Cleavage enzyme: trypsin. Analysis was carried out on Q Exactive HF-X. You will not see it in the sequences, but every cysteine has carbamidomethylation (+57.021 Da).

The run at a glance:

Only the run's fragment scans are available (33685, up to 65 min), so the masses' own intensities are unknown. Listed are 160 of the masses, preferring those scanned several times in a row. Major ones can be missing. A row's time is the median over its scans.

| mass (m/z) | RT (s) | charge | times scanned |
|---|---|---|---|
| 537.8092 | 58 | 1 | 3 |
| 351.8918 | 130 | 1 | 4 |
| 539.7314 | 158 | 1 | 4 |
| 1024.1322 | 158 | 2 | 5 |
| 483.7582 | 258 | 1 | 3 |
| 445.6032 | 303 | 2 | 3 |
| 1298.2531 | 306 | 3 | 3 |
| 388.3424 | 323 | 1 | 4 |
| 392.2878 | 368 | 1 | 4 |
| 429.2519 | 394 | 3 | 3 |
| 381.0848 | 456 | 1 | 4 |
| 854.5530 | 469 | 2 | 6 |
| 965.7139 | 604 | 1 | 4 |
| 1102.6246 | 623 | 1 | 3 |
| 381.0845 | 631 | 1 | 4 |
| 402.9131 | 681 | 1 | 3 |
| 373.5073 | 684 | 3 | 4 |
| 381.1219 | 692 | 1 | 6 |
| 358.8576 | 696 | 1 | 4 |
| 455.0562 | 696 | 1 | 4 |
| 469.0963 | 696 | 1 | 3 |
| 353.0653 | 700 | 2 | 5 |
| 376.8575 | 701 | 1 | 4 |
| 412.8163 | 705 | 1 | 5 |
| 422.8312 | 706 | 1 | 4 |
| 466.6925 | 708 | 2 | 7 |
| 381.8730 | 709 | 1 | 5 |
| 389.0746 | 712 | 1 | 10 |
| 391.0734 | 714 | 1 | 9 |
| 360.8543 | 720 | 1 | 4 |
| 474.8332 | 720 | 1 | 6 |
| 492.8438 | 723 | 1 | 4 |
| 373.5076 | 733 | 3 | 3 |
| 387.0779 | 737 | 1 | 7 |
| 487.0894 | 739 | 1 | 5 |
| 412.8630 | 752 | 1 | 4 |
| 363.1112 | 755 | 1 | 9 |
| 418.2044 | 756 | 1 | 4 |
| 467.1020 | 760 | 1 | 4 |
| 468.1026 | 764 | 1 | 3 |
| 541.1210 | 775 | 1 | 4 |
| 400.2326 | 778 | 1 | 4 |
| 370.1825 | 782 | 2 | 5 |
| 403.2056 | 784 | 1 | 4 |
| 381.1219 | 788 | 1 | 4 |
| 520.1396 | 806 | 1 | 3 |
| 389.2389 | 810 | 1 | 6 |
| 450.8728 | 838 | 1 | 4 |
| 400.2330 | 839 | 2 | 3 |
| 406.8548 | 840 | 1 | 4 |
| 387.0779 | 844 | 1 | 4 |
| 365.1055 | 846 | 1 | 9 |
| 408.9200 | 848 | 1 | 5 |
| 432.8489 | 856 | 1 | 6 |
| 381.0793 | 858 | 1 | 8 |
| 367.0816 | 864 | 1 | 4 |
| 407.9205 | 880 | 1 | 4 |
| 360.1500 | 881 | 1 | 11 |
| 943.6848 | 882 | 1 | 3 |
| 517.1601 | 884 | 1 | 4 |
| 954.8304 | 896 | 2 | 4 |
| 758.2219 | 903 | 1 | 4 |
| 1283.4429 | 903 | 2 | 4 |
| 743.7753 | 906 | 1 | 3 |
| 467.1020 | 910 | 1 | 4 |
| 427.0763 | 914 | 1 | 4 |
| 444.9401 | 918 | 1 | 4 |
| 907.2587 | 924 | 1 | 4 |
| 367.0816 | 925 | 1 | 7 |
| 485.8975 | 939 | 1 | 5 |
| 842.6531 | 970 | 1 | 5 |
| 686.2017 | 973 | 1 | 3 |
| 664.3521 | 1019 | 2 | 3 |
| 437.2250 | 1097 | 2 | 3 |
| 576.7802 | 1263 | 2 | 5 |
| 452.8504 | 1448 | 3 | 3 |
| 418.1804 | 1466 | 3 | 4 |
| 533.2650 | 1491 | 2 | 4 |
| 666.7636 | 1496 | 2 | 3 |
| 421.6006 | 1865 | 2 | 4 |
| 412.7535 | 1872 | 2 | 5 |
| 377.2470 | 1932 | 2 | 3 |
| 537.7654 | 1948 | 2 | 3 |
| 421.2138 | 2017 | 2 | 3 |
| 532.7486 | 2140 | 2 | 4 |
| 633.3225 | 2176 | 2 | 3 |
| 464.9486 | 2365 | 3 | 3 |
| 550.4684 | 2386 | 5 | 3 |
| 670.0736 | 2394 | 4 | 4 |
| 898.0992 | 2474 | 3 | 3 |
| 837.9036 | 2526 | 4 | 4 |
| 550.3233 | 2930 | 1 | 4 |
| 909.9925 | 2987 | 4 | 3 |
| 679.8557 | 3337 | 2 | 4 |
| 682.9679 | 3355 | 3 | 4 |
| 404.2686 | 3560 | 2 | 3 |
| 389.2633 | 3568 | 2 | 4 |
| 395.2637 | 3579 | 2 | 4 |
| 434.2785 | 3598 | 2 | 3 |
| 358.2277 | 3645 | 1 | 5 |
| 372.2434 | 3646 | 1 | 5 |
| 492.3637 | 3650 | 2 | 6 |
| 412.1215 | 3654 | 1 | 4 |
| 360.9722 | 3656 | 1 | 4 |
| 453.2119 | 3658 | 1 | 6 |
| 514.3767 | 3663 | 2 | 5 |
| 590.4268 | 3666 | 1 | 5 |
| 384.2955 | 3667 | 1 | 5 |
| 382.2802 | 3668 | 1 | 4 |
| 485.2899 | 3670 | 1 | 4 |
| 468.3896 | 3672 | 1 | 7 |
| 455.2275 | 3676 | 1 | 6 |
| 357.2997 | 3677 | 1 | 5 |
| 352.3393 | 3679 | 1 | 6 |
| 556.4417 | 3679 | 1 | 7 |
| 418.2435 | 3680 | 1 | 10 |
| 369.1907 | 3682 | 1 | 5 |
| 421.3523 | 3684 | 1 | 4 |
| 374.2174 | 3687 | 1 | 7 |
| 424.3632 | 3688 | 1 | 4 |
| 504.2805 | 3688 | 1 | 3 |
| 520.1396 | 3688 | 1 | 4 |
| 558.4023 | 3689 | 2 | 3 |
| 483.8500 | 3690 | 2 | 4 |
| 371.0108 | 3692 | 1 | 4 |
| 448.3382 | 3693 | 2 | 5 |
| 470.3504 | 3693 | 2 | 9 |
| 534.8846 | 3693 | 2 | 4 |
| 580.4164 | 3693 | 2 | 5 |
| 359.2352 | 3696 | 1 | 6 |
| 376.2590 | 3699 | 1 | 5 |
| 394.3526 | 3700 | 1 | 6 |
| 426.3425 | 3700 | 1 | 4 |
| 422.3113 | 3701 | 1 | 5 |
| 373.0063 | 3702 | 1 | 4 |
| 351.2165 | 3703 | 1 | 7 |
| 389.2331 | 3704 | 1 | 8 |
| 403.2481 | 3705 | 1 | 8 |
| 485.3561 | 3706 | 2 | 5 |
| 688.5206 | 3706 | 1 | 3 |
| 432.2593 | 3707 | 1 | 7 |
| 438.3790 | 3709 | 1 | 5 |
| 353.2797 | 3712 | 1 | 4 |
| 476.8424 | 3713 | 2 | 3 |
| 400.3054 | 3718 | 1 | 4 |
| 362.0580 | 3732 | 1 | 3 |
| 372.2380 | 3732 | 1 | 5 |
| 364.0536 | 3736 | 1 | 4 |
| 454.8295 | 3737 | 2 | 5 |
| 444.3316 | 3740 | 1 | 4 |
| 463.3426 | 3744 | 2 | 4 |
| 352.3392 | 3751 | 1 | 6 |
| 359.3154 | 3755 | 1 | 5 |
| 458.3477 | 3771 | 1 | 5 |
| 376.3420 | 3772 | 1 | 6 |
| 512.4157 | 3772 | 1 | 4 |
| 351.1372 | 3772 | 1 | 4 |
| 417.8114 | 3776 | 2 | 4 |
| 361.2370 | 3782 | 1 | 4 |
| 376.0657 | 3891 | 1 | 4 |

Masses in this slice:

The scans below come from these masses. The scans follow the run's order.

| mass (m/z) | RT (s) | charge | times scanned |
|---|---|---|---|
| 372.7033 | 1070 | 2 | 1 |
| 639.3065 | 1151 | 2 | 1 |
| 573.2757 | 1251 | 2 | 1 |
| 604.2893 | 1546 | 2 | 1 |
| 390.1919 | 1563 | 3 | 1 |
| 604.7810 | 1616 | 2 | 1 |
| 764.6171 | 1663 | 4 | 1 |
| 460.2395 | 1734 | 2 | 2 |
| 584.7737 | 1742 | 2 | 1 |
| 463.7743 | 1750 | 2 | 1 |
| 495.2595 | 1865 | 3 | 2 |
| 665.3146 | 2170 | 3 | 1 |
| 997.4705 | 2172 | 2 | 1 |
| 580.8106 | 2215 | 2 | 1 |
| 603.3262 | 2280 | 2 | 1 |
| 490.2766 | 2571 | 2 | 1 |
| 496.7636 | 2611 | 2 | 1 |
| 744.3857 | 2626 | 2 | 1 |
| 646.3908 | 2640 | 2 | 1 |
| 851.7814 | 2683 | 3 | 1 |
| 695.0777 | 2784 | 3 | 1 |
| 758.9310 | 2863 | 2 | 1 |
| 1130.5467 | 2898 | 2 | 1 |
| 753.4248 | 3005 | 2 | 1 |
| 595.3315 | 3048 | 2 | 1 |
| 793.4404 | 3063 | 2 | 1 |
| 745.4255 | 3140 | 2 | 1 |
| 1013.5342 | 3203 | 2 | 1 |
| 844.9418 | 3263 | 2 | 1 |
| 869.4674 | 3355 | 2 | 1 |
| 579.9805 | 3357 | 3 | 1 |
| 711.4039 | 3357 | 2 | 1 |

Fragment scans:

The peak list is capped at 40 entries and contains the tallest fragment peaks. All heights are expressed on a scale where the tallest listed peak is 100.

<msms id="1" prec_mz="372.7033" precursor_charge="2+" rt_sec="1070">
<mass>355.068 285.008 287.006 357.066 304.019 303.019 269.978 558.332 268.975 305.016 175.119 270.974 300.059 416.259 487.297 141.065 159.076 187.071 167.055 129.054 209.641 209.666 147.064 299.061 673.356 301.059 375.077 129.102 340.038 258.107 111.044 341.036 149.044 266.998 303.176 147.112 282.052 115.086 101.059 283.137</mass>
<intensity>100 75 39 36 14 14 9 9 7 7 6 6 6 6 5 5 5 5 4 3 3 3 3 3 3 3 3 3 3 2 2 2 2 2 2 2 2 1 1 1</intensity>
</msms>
Fragment ions:
175.119  y(1)
303.176  y(2)
416.259  y(3)
487.297  y(4)
558.332  y(5)
673.356  y(6)
187.071  b(2)
258.107  b(3)
159.076  a(2)
Likeliest peptide: ADAALQR
Confidence: 90%
Close rivals: nothing close

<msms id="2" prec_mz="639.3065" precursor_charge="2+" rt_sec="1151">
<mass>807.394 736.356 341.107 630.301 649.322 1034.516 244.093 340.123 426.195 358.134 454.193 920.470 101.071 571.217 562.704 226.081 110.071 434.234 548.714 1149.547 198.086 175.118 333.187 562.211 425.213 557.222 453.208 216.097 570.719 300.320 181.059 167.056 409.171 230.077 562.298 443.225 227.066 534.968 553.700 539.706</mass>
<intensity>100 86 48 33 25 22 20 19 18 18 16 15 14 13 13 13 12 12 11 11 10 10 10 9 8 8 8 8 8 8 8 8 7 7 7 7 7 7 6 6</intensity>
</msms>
Fragment ions:
175.118  y(1)
333.187  y(3)
434.234  y(4)
562.298  y(5)
649.322  y(6)
736.356  y(7)
807.394  y(8)
920.470  y(9)
1034.516  y(10)
1149.547  y(11)
244.093  b(2)
358.134  b(3)
226.081  b(2)-H2O
227.066  b(2)-NH3
340.123  b(3)-H2O
341.107  b(3)-NH3
453.208  b(4)-H2O
454.193  b(4)-NH3
101.071  a(1)
216.097  a(2)
630.301  precursor-H2O^2+
230.077  internal DN
Likeliest peptide: QDNLASSQTASR
Confidence: 99%
Close rivals: nothing close

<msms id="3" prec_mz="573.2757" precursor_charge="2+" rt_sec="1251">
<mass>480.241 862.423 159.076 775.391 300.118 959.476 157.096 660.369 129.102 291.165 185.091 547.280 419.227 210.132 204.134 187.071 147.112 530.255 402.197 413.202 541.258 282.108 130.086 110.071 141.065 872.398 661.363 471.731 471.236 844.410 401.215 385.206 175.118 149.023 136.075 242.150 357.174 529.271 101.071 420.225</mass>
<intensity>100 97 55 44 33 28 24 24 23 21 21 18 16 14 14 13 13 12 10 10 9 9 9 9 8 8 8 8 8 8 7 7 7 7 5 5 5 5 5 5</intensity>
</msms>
Fragment ions:
147.112  y(1)
204.134  y(2)
291.165  y(3)
419.227  y(4)
547.280  y(5)
660.369  y(6)
775.391  y(7)
862.423  y(8)
959.476  y(9)
480.241  y(9)^2+
187.071  b(2)
129.102  y(1)-H2O
130.086  y(1)-NH3
401.215  y(4)-H2O
402.197  y(4)-NH3
529.271  y(5)-H2O
530.255  y(5)-NH3
844.410  y(8)-H2O
471.236  y(9)-H2O^2+
471.731  y(9)-NH3^2+
159.076  a(2)
157.096  internal PS-CO
185.091  internal PS
242.150  internal LQ
282.108  internal PSD-H2O
300.118  internal PSD
357.174  internal DLQ
413.202  internal PSDL
541.258  internal PSDLQ
101.071  imm. Q
Likeliest peptide: DAPSDLQQSGK
Confidence: 99%
Close rivals: nothing close

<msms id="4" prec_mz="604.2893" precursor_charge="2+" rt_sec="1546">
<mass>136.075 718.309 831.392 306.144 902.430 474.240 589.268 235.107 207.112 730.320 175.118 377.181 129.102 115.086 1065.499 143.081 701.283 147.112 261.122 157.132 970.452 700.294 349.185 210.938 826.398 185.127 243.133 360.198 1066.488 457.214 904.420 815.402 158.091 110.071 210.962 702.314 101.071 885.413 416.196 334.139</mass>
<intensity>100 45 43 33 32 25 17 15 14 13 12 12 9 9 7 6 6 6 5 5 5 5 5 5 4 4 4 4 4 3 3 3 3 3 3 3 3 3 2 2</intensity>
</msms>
Fragment ions:
175.118  y(1)
360.198  y(3)
474.240  y(4)
589.268  y(5)
718.309  y(6)
831.392  y(7)
416.196  y(7)^2+
902.430  y(8)
1065.499  y(9)
143.081  b(2)
306.144  b(3)
377.181  b(4)
158.091  y(1)-NH3
457.214  y(4)-NH3
700.294  y(6)-H2O
701.283  y(6)-NH3
115.086  a(2)
349.185  a(4)
157.132  internal AI-CO
185.127  internal AI
207.112  internal AY-CO
235.107  internal AY
243.133  internal IE
101.071  imm. Q
136.075  imm. Y
Likeliest peptide: AAYAIEDNGQR
Confidence: 99%
Close rivals: nothing close

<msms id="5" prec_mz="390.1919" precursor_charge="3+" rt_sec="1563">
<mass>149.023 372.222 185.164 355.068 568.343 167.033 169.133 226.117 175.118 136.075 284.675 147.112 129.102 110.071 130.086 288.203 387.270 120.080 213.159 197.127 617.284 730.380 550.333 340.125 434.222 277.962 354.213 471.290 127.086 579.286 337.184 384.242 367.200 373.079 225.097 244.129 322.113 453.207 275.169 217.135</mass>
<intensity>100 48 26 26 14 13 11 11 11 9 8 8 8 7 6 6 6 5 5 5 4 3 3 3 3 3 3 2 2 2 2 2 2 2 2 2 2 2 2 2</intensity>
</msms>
Fragment ions:
147.112  y(1)
367.200  y(3)
617.284  y(5)
730.380  y(6)
434.222  y(7)^2+
129.102  y(1)-H2O
130.086  y(1)-NH3
110.071  imm. H
136.075  imm. Y
Likeliest peptide: VDSHLYSGYK
Confidence: 90%
Close rivals: nothing close

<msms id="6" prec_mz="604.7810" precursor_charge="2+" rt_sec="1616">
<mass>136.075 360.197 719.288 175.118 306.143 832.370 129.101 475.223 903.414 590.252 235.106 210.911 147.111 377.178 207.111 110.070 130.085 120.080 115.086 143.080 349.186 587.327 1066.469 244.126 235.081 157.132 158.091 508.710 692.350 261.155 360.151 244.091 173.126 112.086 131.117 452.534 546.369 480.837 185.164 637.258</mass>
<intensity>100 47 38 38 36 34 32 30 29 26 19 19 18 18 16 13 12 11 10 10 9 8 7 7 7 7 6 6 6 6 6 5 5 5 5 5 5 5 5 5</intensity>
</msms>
Compared with scan 4, this peptide measures about 0.98 Da heavier. The peaks in common include that scan's b(2), b(3), b(4), y(1) and y(3). Moved by the same mass: that scan's y(4) to 475.223, y(5) to 590.252, y(6) to 719.288, y(7) to 832.370, y(8) to 903.414.
Fragment ions:
175.118  y(1)
360.197  y(3)
475.223  y(4)
590.252  y(5)
719.288  y(6)
360.151  y(6)^2+
832.370  y(7)
903.414  y(8)
1066.469  y(9)
143.080  b(2)
306.143  b(3)
377.178  b(4)
158.091  y(1)-NH3
115.086  a(2)
349.186  a(4)
207.111  internal AY-CO
235.106  internal AY
112.086  imm. R-NH3
136.075  imm. Y
Likeliest peptide: AAYAIEDN(deam)GQR
Confidence: 98%
Close rivals: nothing close

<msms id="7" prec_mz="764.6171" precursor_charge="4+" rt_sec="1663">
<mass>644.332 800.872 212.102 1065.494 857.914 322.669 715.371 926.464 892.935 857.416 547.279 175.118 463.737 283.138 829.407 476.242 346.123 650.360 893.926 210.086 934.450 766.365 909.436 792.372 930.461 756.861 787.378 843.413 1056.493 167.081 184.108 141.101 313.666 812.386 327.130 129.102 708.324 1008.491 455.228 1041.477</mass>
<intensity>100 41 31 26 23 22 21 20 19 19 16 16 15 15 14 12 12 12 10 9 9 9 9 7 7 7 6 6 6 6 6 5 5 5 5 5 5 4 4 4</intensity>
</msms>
Fragment ions:
175.118  y(1)
476.242  y(4)
547.279  y(5)
644.332  y(6)
322.669  y(6)^2+
715.371  y(7)
829.407  y(8)
926.464  y(9)
463.737  y(9)^2+
1041.477  y(10)
708.324  b(12)^2+
800.872  b(14)^2+
857.416  b(15)^2+
892.935  b(16)^2+
1065.494  b(19)^2+
313.666  y(6)-H2O^2+
812.386  y(8)-NH3
909.436  y(9)-NH3
455.228  y(9)-NH3^2+
792.372  b(14)-NH3^2+
934.450  b(17)-H2O^2+
1056.493  b(19)-H2O^2+
184.108  internal PN-CO
212.102  internal PN
283.138  internal PNA
327.130  internal DPN
346.123  internal TED
857.914  b(15)^2+ 13C
Likeliest peptide: LAQQQQLSHHDENALATEDPNAPATAER
Confidence: 90%
Close rivals: nothing close

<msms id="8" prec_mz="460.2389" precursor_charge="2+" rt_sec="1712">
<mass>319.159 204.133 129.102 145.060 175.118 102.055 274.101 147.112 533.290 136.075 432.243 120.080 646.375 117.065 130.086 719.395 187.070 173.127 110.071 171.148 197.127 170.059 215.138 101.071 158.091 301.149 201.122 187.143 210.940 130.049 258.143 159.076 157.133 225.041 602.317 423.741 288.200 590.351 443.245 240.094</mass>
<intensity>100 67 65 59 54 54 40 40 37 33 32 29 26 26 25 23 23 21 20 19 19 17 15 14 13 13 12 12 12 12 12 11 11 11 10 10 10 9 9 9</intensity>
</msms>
Fragment ions:
147.112  y(1)
204.133  y(2)
319.159  y(3)
432.243  y(4)
533.290  y(5)
646.375  y(6)
145.060  b(2)
274.101  b(3)
129.102  y(1)-H2O
130.086  y(1)-NH3
301.149  y(3)-H2O
258.143  y(5)-H2O^2+
117.065  a(2)
159.076  internal GE-CO
187.070  internal GE
187.143  internal LT-CO
197.127  internal LT-H2O
215.138  internal LT
443.245  internal LTLD
102.055  imm. E
Likeliest peptide: SGELTLDGK
Confidence: 99%
Close rivals: nothing close

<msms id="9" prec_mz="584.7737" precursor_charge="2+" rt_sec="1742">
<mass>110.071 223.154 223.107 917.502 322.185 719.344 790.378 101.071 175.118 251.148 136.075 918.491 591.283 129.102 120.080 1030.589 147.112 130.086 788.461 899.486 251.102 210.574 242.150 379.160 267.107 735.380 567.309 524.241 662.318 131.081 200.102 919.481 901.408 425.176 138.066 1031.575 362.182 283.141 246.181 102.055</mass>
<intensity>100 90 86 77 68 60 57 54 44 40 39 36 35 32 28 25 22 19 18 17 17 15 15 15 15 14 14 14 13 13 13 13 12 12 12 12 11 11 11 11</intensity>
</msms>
Fragment ions:
175.118  y(1)
322.185  y(2)
591.283  y(5)
662.318  y(6)
719.344  y(7)
790.378  y(8)
251.102  b(2)
379.160  b(3)
901.408  y(9)-NH3
223.107  a(2)
200.102  internal AGA
283.141  internal GAGP
101.071  imm. Q
120.080  imm. F
136.075  imm. Y
Likeliest peptide: SYQAGAGPDFR
Confidence: 99%
Close rivals: nothing close

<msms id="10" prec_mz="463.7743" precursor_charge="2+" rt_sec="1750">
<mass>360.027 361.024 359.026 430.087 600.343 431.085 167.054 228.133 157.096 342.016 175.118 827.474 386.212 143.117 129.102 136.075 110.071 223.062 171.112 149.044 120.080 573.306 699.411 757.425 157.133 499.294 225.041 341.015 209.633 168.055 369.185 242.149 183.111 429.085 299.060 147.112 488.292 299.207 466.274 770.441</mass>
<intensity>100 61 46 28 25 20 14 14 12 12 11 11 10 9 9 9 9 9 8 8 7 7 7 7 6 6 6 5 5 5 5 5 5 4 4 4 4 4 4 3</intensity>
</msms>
Fragment ions:
175.118  y(1)
386.212  y(3)
499.294  y(4)
600.343  y(5)
699.411  y(6)
770.441  y(7)
827.474  y(8)
157.096  b(2)
228.133  b(3)
369.185  y(3)-NH3
129.102  a(2)
Likeliest peptide: VGAVTLPNR
Confidence: 99%
Close rivals: nothing close

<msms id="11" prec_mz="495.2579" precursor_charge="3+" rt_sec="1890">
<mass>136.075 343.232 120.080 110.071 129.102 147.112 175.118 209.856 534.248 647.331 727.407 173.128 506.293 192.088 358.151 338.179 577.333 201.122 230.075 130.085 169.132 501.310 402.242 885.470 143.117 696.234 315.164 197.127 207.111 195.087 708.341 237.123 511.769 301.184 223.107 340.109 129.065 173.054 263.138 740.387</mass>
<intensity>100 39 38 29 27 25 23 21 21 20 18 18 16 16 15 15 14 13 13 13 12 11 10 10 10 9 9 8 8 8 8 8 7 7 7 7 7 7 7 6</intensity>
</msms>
Fragment ions:
147.112  y(1)
343.232  y(3)
506.293  y(4)
577.333  y(5)
740.387  y(6)
358.151  b(3)
129.102  y(1)-H2O
130.085  y(1)-NH3
110.071  imm. H
136.075  imm. Y
Likeliest peptide: YGHIATTYAYPVK
Confidence: 99%
Close rivals: nothing close

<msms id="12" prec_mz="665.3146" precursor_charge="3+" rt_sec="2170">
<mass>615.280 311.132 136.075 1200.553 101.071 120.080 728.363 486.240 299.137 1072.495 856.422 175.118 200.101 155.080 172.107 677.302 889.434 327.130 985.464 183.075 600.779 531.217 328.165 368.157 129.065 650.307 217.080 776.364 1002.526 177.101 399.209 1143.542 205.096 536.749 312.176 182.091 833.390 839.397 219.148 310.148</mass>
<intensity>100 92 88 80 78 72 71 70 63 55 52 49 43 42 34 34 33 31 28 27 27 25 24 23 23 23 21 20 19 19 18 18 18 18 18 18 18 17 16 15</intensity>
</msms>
Fragment ions:
175.118  y(1)
312.176  y(2)
399.209  y(3)
486.240  y(4)
615.280  y(5)
728.363  y(6)
856.422  y(7)
985.464  y(8)
1072.495  y(9)
536.749  y(9)^2+
1143.542  y(10)
1200.553  y(11)
600.779  y(11)^2+
650.307  y(12)^2+
200.101  b(2)
299.137  y(5)-H2O^2+
839.397  y(7)-NH3
182.091  b(2)-H2O
183.075  b(2)-NH3
310.148  b(3)-H2O
311.132  b(3)-NH3
531.217  b(5)-NH3
677.302  b(6)-H2O
776.364  b(7)-H2O
833.390  b(8)-H2O
101.071  a(1)
172.107  a(2)
129.065  internal GA
177.101  internal GF-CO
205.096  internal GF
217.080  internal SE
368.157  internal YGF
120.080  imm. F
136.075  imm. Y
Likeliest peptide: QAQYGFVGASEQLESSHR
Confidence: 99%
Close rivals: nothing close

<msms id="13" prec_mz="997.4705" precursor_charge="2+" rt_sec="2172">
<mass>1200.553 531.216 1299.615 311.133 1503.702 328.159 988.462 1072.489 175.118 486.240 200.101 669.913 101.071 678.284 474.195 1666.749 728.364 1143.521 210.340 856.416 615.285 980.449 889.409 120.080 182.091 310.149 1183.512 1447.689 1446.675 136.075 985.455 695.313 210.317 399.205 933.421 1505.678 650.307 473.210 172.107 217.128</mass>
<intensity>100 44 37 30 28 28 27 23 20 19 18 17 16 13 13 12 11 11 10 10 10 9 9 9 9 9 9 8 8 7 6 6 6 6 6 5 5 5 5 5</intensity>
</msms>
Same neutral mass as scan 12, at another charge and at about the same time. Shared peaks include that scan's y(5), y(6), y(7), y(8), y(9), y(10), y(11) and y(12)^2+.
Fragment ions:
175.118  y(1)
399.205  y(3)
486.240  y(4)
615.285  y(5)
728.364  y(6)
856.416  y(7)
985.455  y(8)
1072.489  y(9)
1143.521  y(10)
1200.553  y(11)
1299.615  y(12)
650.307  y(12)^2+
1446.675  y(13)
1503.702  y(14)
1666.749  y(15)
933.421  y(17)^2+
200.101  b(2)
328.159  b(3)
695.313  b(6)
1183.512  y(11)-NH3
889.409  y(16)-NH3^2+
182.091  b(2)-H2O
310.149  b(3)-H2O
311.133  b(3)-NH3
473.210  b(4)-H2O
474.195  b(4)-NH3
531.216  b(5)-NH3
678.284  b(6)-NH3
101.071  a(1)
172.107  a(2)
988.462  precursor-H2O^2+
120.080  imm. F
136.075  imm. Y
1447.689  y(13) 13C
Likeliest peptide: QAQYGFVGASEQLESSHR
Confidence: 99%
Close rivals: nothing close

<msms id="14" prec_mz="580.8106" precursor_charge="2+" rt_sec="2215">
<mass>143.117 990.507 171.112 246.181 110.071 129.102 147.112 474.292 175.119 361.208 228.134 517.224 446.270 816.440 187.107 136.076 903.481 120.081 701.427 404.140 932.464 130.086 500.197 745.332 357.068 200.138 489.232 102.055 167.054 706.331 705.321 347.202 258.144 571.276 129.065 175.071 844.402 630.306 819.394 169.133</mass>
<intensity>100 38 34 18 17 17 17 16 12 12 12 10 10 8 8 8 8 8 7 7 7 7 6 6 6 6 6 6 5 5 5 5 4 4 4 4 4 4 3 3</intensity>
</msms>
Fragment ions:
147.112  y(1)
246.181  y(2)
361.208  y(3)
474.292  y(4)
816.440  y(7)
903.481  y(8)
990.507  y(9)
171.112  b(2)
258.144  b(3)
129.102  y(1)-H2O
130.086  y(1)-NH3
143.117  a(2)
175.071  internal SS
187.107  internal VS
200.138  internal NI-CO
228.134  internal NI
404.140  internal SSDN
Likeliest peptide: AVSSDNILDVK
Confidence: 99%
Close rivals: nothing close

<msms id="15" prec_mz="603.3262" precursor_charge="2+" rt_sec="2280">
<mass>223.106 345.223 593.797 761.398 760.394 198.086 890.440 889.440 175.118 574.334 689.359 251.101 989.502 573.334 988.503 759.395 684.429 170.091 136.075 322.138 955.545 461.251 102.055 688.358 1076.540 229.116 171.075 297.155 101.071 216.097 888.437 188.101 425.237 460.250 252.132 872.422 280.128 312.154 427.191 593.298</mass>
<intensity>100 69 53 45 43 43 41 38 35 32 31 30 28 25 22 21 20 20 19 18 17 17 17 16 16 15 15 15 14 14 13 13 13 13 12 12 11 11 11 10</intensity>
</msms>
Fragment ions:
684.429  y(6)
955.545  y(9)
251.101  b(2)
322.138  b(3)
223.106  a(2)
312.154  internal PDV
425.237  internal PDVL
102.055  imm. E
136.075  imm. Y
Likeliest peptide: SYAAEPDVLIK
Confidence: 90%
Close rivals: nothing close

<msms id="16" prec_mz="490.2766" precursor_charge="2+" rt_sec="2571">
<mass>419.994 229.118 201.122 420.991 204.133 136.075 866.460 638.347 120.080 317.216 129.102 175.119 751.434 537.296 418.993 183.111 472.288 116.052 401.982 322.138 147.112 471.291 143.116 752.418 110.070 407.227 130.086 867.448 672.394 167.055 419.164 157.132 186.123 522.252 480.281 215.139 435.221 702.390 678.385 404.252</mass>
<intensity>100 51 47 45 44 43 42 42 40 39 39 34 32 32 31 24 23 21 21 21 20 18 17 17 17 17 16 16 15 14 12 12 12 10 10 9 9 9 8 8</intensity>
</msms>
Fragment ions:
147.112  y(1)
204.133  y(2)
317.216  y(3)
480.281  y(4)
537.296  y(5)
638.347  y(6)
751.434  y(7)
866.460  y(8)
229.118  b(2)
129.102  y(1)-H2O
130.086  y(1)-NH3
186.123  y(2)-H2O
201.122  a(2)
215.139  internal LT
322.138  internal TGY
435.221  internal LTGY
136.075  imm. Y
Likeliest peptide: IDLTGYIGK
Confidence: 99%
Close rivals: nothing close

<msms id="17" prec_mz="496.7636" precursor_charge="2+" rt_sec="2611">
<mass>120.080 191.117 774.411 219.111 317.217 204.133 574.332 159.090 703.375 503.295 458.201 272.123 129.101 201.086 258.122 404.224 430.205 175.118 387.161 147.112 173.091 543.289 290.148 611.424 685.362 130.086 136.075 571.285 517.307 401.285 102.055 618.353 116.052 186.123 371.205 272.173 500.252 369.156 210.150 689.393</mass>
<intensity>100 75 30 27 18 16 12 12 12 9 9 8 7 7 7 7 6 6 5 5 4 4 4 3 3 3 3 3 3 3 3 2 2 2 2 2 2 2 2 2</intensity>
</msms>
Fragment ions:
147.112  y(1)
204.133  y(2)
317.217  y(3)
503.295  y(4)
574.332  y(5)
703.375  y(6)
774.411  y(7)
219.111  b(2)
290.148  b(3)
129.101  y(1)-H2O
130.086  y(1)-NH3
186.123  y(2)-H2O
685.362  y(6)-H2O
191.117  a(2)
173.091  internal AE-CO
201.086  internal AE
258.122  internal AW
272.123  internal AEA
369.156  internal EAW-H2O
371.205  internal AWL
387.161  internal EAW
458.201  internal AEAW
102.055  imm. E
120.080  imm. F
159.090  imm. W
Likeliest peptide: AFAEAWLGK
Confidence: 99%
Close rivals: nothing close

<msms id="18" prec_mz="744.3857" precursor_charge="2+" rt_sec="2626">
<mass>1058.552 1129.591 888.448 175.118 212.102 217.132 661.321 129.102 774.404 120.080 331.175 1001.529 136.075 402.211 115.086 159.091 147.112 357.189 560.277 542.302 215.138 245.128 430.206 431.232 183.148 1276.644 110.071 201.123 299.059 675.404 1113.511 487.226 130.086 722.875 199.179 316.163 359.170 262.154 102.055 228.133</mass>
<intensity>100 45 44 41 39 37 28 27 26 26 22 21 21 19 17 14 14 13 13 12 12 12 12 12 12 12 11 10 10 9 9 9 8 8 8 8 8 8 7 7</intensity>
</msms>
Fragment ions:
175.118  y(1)
431.232  y(3)
560.277  y(4)
661.321  y(5)
774.404  y(6)
888.448  y(7)
1001.529  y(8)
1058.552  y(9)
1129.591  y(10)
1276.644  y(11)
212.102  b(3)
359.170  b(4)
430.206  b(5)
487.226  b(6)
331.175  a(4)
402.211  a(5)
215.138  internal LT
217.132  internal PF-CO
228.133  internal LN
245.128  internal PF
316.163  internal PFA
102.055  imm. E
120.080  imm. F
Likeliest peptide: GGPFAGLNLTEQQR
Confidence: 99%
Close rivals: nothing close

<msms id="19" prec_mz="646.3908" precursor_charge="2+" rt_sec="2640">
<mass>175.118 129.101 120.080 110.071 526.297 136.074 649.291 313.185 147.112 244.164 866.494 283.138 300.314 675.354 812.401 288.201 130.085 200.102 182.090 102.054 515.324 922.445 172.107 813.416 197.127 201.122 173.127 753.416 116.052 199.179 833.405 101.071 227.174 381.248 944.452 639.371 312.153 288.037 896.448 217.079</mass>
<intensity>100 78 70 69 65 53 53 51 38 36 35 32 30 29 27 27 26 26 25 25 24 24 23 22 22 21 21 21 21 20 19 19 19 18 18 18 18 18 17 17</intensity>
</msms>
Fragment ions:
147.112  y(1)
244.164  y(2)
526.297  y(5)
639.371  y(6)
753.416  y(7)
866.494  y(8)
200.102  b(2)
313.185  b(3)
129.101  y(1)-H2O
130.085  y(1)-NH3
182.090  b(2)-H2O
101.071  a(1)
172.107  a(2)
283.138  internal PGQ
Likeliest peptide: QALIINLPGQPK
Confidence: 99%
Close rivals: nothing close

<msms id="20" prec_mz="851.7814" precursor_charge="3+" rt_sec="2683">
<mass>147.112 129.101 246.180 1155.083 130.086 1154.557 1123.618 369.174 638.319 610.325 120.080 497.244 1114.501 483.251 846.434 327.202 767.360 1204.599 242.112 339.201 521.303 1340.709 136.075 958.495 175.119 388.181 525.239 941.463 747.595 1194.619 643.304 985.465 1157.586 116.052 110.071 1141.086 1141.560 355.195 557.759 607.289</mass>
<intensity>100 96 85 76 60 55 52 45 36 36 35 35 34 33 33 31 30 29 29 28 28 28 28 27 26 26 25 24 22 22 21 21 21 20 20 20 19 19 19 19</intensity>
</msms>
Fragment ions:
147.112  y(1)
246.180  y(2)
521.303  y(9)^2+
958.495  y(17)^2+
1141.086  y(20)^2+
388.181  b(4)
525.239  b(5)
638.319  b(6)
767.360  b(7)
985.465  b(9)
1114.501  b(10)
557.759  b(10)^2+
607.289  b(11)^2+
941.463  b(17)^2+
1154.557  b(21)^2+
129.101  y(1)-H2O
130.086  y(1)-NH3
497.244  a(5)
610.325  a(6)
110.071  imm. H
120.080  imm. F
Likeliest peptide: SGKDHLEAFEVALDNVRPTVEVK
Confidence: 99%
Close rivals: nothing close

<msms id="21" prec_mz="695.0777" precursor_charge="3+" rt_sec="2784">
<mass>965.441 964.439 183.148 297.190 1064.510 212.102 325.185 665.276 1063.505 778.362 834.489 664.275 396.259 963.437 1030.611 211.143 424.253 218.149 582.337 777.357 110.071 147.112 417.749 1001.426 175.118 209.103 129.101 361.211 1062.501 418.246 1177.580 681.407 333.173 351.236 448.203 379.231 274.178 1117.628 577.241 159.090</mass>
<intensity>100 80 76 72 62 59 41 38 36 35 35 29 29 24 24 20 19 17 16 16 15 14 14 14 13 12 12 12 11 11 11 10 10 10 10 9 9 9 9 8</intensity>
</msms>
Fragment ions:
175.118  y(1)
834.489  y(8)
417.749  y(8)^2+
1030.611  y(10)
209.103  b(2)
582.337  b(5)
681.407  b(6)
418.246  b(8)-H2O^2+
110.071  imm. H
Likeliest peptide: HAIFIVATLSPVPAHLAAVR
Confidence: 90%
Close rivals: nothing close

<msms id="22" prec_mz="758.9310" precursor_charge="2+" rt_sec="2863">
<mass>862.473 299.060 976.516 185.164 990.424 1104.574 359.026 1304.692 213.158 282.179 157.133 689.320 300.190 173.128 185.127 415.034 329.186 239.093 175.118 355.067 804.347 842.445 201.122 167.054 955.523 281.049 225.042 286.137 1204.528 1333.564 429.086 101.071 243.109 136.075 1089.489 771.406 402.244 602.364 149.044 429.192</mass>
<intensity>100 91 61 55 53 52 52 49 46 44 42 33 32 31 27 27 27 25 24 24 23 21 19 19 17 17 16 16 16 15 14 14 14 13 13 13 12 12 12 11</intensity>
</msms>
Fragment ions:
175.118  y(1)
402.244  y(3)
602.364  y(5)
862.473  y(7)
976.516  y(8)
1104.574  y(9)
1304.692  y(11)
213.158  b(2)
300.190  b(3)
282.179  b(3)-H2O
185.164  a(2)
173.128  internal SI-CO
201.122  internal SI
243.109  internal QN
101.071  imm. Q
136.075  imm. Y
Likeliest peptide: IVSIQNPYSLLNR
Confidence: 99%
Close rivals: nothing close
Looks chimeric with: ALEDVWDYSYTR, 2+, precursor 759.35. Ions: b(2) 185.127, y(5) 689.320, y(6) 804.347, y(7) 990.424, y(8) 1089.489, y(9) 1204.528, y(10) 1333.564

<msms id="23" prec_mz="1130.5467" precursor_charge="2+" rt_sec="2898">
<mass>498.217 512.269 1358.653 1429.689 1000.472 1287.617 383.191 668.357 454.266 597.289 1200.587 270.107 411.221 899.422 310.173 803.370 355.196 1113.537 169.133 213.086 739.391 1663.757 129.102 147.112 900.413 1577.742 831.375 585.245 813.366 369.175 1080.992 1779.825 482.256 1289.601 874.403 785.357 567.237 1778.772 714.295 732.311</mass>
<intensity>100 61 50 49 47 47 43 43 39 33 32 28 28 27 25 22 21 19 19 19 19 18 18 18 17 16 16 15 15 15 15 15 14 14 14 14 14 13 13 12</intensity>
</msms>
Fragment ions:
147.112  y(1)
310.173  y(2)
411.221  y(3)
512.269  y(4)
668.357  y(6)
739.391  y(7)
899.422  y(8)
1000.472  y(9)
1200.587  y(11)
1287.617  y(12)
1358.653  y(13)
1429.689  y(14)
1080.992  y(21)^2+
369.175  b(4)
482.256  b(5)
597.289  b(6)
831.375  b(8)
129.102  y(1)-H2O
813.366  b(8)-H2O
169.133  a(2)
454.266  a(5)
213.086  internal PD
270.107  internal PDG
383.191  internal PDGL
498.217  internal PDGLD
585.245  internal PDGLDS
Likeliest peptide: VPDGLDSFAASSITCAGVTTYK
Confidence: 99%
Close rivals: nothing close

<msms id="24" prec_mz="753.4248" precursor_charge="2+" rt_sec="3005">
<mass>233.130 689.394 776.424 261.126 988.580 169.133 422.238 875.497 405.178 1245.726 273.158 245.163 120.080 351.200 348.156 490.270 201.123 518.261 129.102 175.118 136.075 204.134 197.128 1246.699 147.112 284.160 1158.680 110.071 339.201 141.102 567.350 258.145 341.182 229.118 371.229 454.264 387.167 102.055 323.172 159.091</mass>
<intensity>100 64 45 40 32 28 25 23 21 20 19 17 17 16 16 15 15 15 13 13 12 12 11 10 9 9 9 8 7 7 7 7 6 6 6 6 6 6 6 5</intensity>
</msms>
Fragment ions:
147.112  y(1)
204.134  y(2)
351.200  y(3)
422.238  y(4)
689.394  y(7)
776.424  y(8)
875.497  y(9)
988.580  y(10)
1158.680  y(12)
1245.726  y(13)
261.126  b(2)
348.156  b(3)
405.178  b(4)
518.261  b(5)
129.102  y(1)-H2O
197.128  b(2)-CH4SO
284.160  b(3)-CH4SO
341.182  b(4)-CH4SO
387.167  b(4)-H2O
454.264  b(5)-CH4SO
567.350  b(6)-CH4SO
233.130  a(2)
490.270  a(5)
201.123  internal IS
258.145  internal ISG
339.201  internal PGIA
371.229  internal ISGI
120.080  imm. F
Likeliest peptide: M(ox)ISGILVSPGIAFGK
Confidence: 99%
Close rivals: nothing close

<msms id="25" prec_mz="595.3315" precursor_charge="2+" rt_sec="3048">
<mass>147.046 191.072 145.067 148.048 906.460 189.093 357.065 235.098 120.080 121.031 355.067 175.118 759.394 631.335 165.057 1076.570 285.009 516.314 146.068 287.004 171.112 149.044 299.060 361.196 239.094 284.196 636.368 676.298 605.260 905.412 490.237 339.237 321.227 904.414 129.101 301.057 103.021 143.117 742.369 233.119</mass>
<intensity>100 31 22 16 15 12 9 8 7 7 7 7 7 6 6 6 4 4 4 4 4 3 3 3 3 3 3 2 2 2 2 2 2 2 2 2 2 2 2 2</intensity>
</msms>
Fragment ions:
175.118  y(1)
516.314  y(4)
631.335  y(5)
759.394  y(6)
906.460  y(7)
1076.570  y(9)
171.112  b(2)
284.196  b(3)
742.369  y(6)-NH3
143.117  a(2)
120.080  imm. F
Likeliest peptide: IGIFQDLVER
Confidence: 99%
Close rivals: nothing close

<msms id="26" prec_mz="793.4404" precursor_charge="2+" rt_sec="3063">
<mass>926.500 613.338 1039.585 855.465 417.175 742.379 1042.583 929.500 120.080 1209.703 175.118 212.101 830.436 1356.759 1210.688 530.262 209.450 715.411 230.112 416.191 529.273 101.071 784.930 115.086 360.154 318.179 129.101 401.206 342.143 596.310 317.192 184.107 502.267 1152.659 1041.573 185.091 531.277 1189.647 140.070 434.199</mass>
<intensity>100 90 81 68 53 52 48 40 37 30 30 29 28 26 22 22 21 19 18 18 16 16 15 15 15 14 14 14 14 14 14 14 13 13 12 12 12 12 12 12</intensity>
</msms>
Fragment ions:
175.118  y(1)
613.338  y(5)
742.379  y(6)
855.465  y(7)
926.500  y(8)
1039.585  y(9)
1152.659  y(10)
1356.759  y(12)
230.112  b(2)
434.199  b(4)
596.310  y(5)-NH3
212.101  b(2)-H2O
360.154  b(3)-NH3
416.191  b(4)-H2O
417.175  b(4)-NH3
529.273  b(5)-H2O
530.262  b(5)-NH3
101.071  a(1)
318.179  internal FGL
120.080  imm. F
Likeliest peptide: QTFGLLAIEPNNLR
Confidence: 99%
Close rivals: nothing close

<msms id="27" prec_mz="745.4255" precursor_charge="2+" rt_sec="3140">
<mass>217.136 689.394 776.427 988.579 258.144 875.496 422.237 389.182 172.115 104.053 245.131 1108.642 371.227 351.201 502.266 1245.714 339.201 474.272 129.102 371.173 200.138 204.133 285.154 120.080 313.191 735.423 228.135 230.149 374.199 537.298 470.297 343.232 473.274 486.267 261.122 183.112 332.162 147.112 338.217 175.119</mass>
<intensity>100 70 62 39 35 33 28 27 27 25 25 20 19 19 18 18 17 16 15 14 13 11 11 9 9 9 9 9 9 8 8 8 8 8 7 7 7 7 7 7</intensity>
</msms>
Against scan 24, the neutral mass is about 16.00 Da lighter. Shared peaks include scan 24's y(2), y(3), y(4), y(7), y(8), y(9), y(10) and y(13). Shifted by that mass: scan 24's b(2) to 245.131, b(3) to 332.162, b(4) to 389.182, b(5) to 502.266.
Fragment ions:
147.112  y(1)
204.133  y(2)
351.201  y(3)
422.237  y(4)
689.394  y(7)
776.427  y(8)
875.496  y(9)
988.579  y(10)
1245.714  y(13)
245.131  b(2)
332.162  b(3)
389.182  b(4)
502.266  b(5)
129.102  y(1)-H2O
371.173  b(4)-H2O
217.136  a(2)
474.272  a(5)
258.144  internal ISG
339.201  internal PGIA
371.227  internal ISGI
486.267  internal PGIAF
104.053  imm. M
120.080  imm. F
Likeliest peptide: MISGILVSPGIAFGK
Confidence: 99%
Close rivals: nothing close

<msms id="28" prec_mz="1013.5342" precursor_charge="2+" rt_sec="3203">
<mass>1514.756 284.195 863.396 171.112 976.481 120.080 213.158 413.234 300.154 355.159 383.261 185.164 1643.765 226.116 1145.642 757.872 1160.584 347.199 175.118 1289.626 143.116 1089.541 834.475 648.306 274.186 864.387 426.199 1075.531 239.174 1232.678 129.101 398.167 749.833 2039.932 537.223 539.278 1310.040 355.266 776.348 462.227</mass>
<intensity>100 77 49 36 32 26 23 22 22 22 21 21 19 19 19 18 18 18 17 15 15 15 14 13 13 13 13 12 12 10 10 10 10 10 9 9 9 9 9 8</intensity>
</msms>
Fragment ions:
175.118  y(1)
347.199  y(3)
462.227  y(4)
648.306  y(5)
776.348  y(6)
863.396  y(7)
976.481  y(8)
1089.541  y(9)
1160.584  y(10)
1289.626  y(11)
1514.756  y(13)
757.872  y(13)^2+
1643.765  y(14)
171.112  b(2)
284.195  b(3)
383.261  b(4)
1145.642  b(11)-H2O
1232.678  b(12)-H2O
143.116  a(2)
355.266  a(4)
185.164  internal VL-CO
213.158  internal VL
226.116  internal PQ
355.159  internal EPQ
426.199  internal PQEA
539.278  internal PQEAI
Likeliest peptide: AVLVEPQEAILSQWDATR
Confidence: 99%
Close rivals: nothing close

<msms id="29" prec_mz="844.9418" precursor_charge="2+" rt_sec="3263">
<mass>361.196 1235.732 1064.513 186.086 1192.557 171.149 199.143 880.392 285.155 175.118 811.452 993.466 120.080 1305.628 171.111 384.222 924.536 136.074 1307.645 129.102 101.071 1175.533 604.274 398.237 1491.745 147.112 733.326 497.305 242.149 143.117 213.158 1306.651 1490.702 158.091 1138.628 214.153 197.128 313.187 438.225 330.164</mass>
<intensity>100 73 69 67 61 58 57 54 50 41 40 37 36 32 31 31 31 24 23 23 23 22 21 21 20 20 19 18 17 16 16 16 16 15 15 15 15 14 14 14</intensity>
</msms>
Fragment ions:
175.118  y(1)
361.196  y(2)
604.274  y(4)
733.326  y(5)
880.392  y(6)
993.466  y(7)
1064.513  y(8)
1192.557  y(9)
199.143  b(2)
384.222  b(4)
497.305  b(5)
158.091  y(1)-NH3
1175.533  y(9)-NH3
171.149  a(2)
186.086  internal GQ
214.153  internal QI-CO
242.149  internal QI
285.155  internal VGQ
313.187  internal IQA
398.237  internal VGQI
101.071  imm. Q
120.080  imm. F
Likeliest peptide: VVGQIQAIFEQDWR
Confidence: 99%
Close rivals: nothing close

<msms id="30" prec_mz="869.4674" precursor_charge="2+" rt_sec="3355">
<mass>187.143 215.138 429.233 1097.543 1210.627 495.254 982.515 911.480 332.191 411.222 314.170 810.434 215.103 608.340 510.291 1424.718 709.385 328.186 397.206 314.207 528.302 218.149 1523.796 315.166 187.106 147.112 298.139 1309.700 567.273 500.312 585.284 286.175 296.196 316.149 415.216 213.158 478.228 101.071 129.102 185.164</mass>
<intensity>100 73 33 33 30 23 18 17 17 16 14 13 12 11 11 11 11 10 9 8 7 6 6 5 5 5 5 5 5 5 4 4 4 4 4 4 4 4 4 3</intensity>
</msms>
Fragment ions:
147.112  y(1)
218.149  y(2)
332.191  y(3)
495.254  y(4)
608.340  y(5)
709.385  y(6)
810.434  y(7)
911.480  y(8)
982.515  y(9)
1097.543  y(10)
1210.627  y(11)
1309.700  y(12)
1424.718  y(13)
1523.796  y(14)
215.138  b(2)
314.207  b(3)
429.233  b(4)
528.302  b(5)
129.102  y(1)-H2O
315.166  y(3)-NH3
478.228  y(4)-NH3
296.196  b(3)-H2O
411.222  b(4)-H2O
510.291  b(5)-H2O
187.143  a(2)
185.164  internal IV-CO
187.106  internal VD-CO
213.158  internal IV
215.103  internal VD
314.170  internal VDV
328.186  internal IVD
Likeliest peptide: TIVDVLDATTTLYNAK
Confidence: 99%
Close rivals: nothing close

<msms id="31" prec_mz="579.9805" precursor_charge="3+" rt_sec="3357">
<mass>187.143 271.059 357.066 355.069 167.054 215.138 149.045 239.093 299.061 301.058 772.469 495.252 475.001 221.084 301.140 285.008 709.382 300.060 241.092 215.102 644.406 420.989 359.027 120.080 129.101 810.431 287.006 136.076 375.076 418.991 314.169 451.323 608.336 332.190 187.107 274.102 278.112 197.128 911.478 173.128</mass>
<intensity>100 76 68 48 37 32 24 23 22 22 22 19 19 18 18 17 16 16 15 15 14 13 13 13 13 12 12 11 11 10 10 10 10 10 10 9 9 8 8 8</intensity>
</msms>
Same neutral mass as scan 30, at another charge and at about the same time. Recurring here: that scan's b(2), y(3), y(4), y(5), y(6), y(7) and y(8).
Fragment ions:
332.190  y(3)
495.252  y(4)
608.336  y(5)
709.382  y(6)
810.431  y(7)
911.478  y(8)
215.138  b(2)
129.101  y(1)-H2O
197.128  b(2)-H2O
187.143  a(2)
314.169  internal VDV
136.076  imm. Y
Likeliest peptide: TIVDVLDATTTLYNAK
Confidence: 90%
Close rivals: nothing close

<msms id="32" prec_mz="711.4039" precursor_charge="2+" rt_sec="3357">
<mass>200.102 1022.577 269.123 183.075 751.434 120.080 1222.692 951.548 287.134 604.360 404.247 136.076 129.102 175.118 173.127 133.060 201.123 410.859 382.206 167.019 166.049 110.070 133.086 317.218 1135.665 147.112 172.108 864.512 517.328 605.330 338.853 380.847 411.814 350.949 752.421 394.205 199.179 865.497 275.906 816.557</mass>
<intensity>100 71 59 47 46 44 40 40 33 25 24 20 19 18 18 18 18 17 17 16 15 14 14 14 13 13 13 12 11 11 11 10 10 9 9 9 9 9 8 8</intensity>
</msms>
Fragment ions:
147.112  y(1)
317.218  y(3)
404.247  y(4)
517.328  y(5)
604.360  y(6)
751.434  y(7)
864.512  y(8)
951.548  y(9)
1022.577  y(10)
1135.665  y(11)
1222.692  y(12)
200.102  b(2)
287.134  b(3)
129.102  y(1)-H2O
183.075  b(2)-NH3
269.123  b(3)-H2O
382.206  b(4)-H2O
172.108  a(2)
173.127  internal SI-CO
201.123  internal SI
120.080  imm. F
Likeliest peptide: AQSIASIFSLSGLK
Confidence: 99%
Close rivals: nothing close

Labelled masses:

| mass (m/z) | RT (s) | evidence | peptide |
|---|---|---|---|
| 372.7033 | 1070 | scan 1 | ADAALQR |
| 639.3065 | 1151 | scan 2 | QDNLASSQTASR |
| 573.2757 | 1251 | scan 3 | DAPSDLQQSGK |
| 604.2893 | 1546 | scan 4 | AAYAIEDNGQR |
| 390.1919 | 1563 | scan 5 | VDSHLYSGYK |
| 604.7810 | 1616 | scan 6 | AAYAIEDN(deam)GQR |
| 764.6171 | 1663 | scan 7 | LAQQQQLSHHDENALATEDPNAPATAER |
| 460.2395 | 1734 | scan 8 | SGELTLDGK |
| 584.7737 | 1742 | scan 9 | SYQAGAGPDFR |
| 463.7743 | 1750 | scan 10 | VGAVTLPNR |
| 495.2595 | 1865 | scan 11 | YGHIATTYAYPVK |
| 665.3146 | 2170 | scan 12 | QAQYGFVGASEQLESSHR |
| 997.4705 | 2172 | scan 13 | QAQYGFVGASEQLESSHR |
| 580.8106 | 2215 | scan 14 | AVSSDNILDVK |
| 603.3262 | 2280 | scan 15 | SYAAEPDVLIK |
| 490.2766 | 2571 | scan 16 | IDLTGYIGK |
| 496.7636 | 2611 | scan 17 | AFAEAWLGK |
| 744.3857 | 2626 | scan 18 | GGPFAGLNLTEQQR |
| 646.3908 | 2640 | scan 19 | QALIINLPGQPK |
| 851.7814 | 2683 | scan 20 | SGKDHLEAFEVALDNVRPTVEVK |
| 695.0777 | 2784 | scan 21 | HAIFIVATLSPVPAHLAAVR |
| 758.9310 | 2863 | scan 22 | IVSIQNPYSLLNR |
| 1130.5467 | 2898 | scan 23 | VPDGLDSFAASSITCAGVTTYK |
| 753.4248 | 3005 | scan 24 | M(ox)ISGILVSPGIAFGK |
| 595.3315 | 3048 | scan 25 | IGIFQDLVER |
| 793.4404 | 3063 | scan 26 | QTFGLLAIEPNNLR |
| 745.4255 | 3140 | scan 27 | MISGILVSPGIAFGK |
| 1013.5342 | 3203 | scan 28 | AVLVEPQEAILSQWDATR |
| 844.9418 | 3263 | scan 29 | VVGQIQAIFEQDWR |
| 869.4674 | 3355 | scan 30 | TIVDVLDATTTLYNAK |
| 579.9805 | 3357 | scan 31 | TIVDVLDATTTLYNAK |
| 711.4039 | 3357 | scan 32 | AQSIASIFSLSGLK |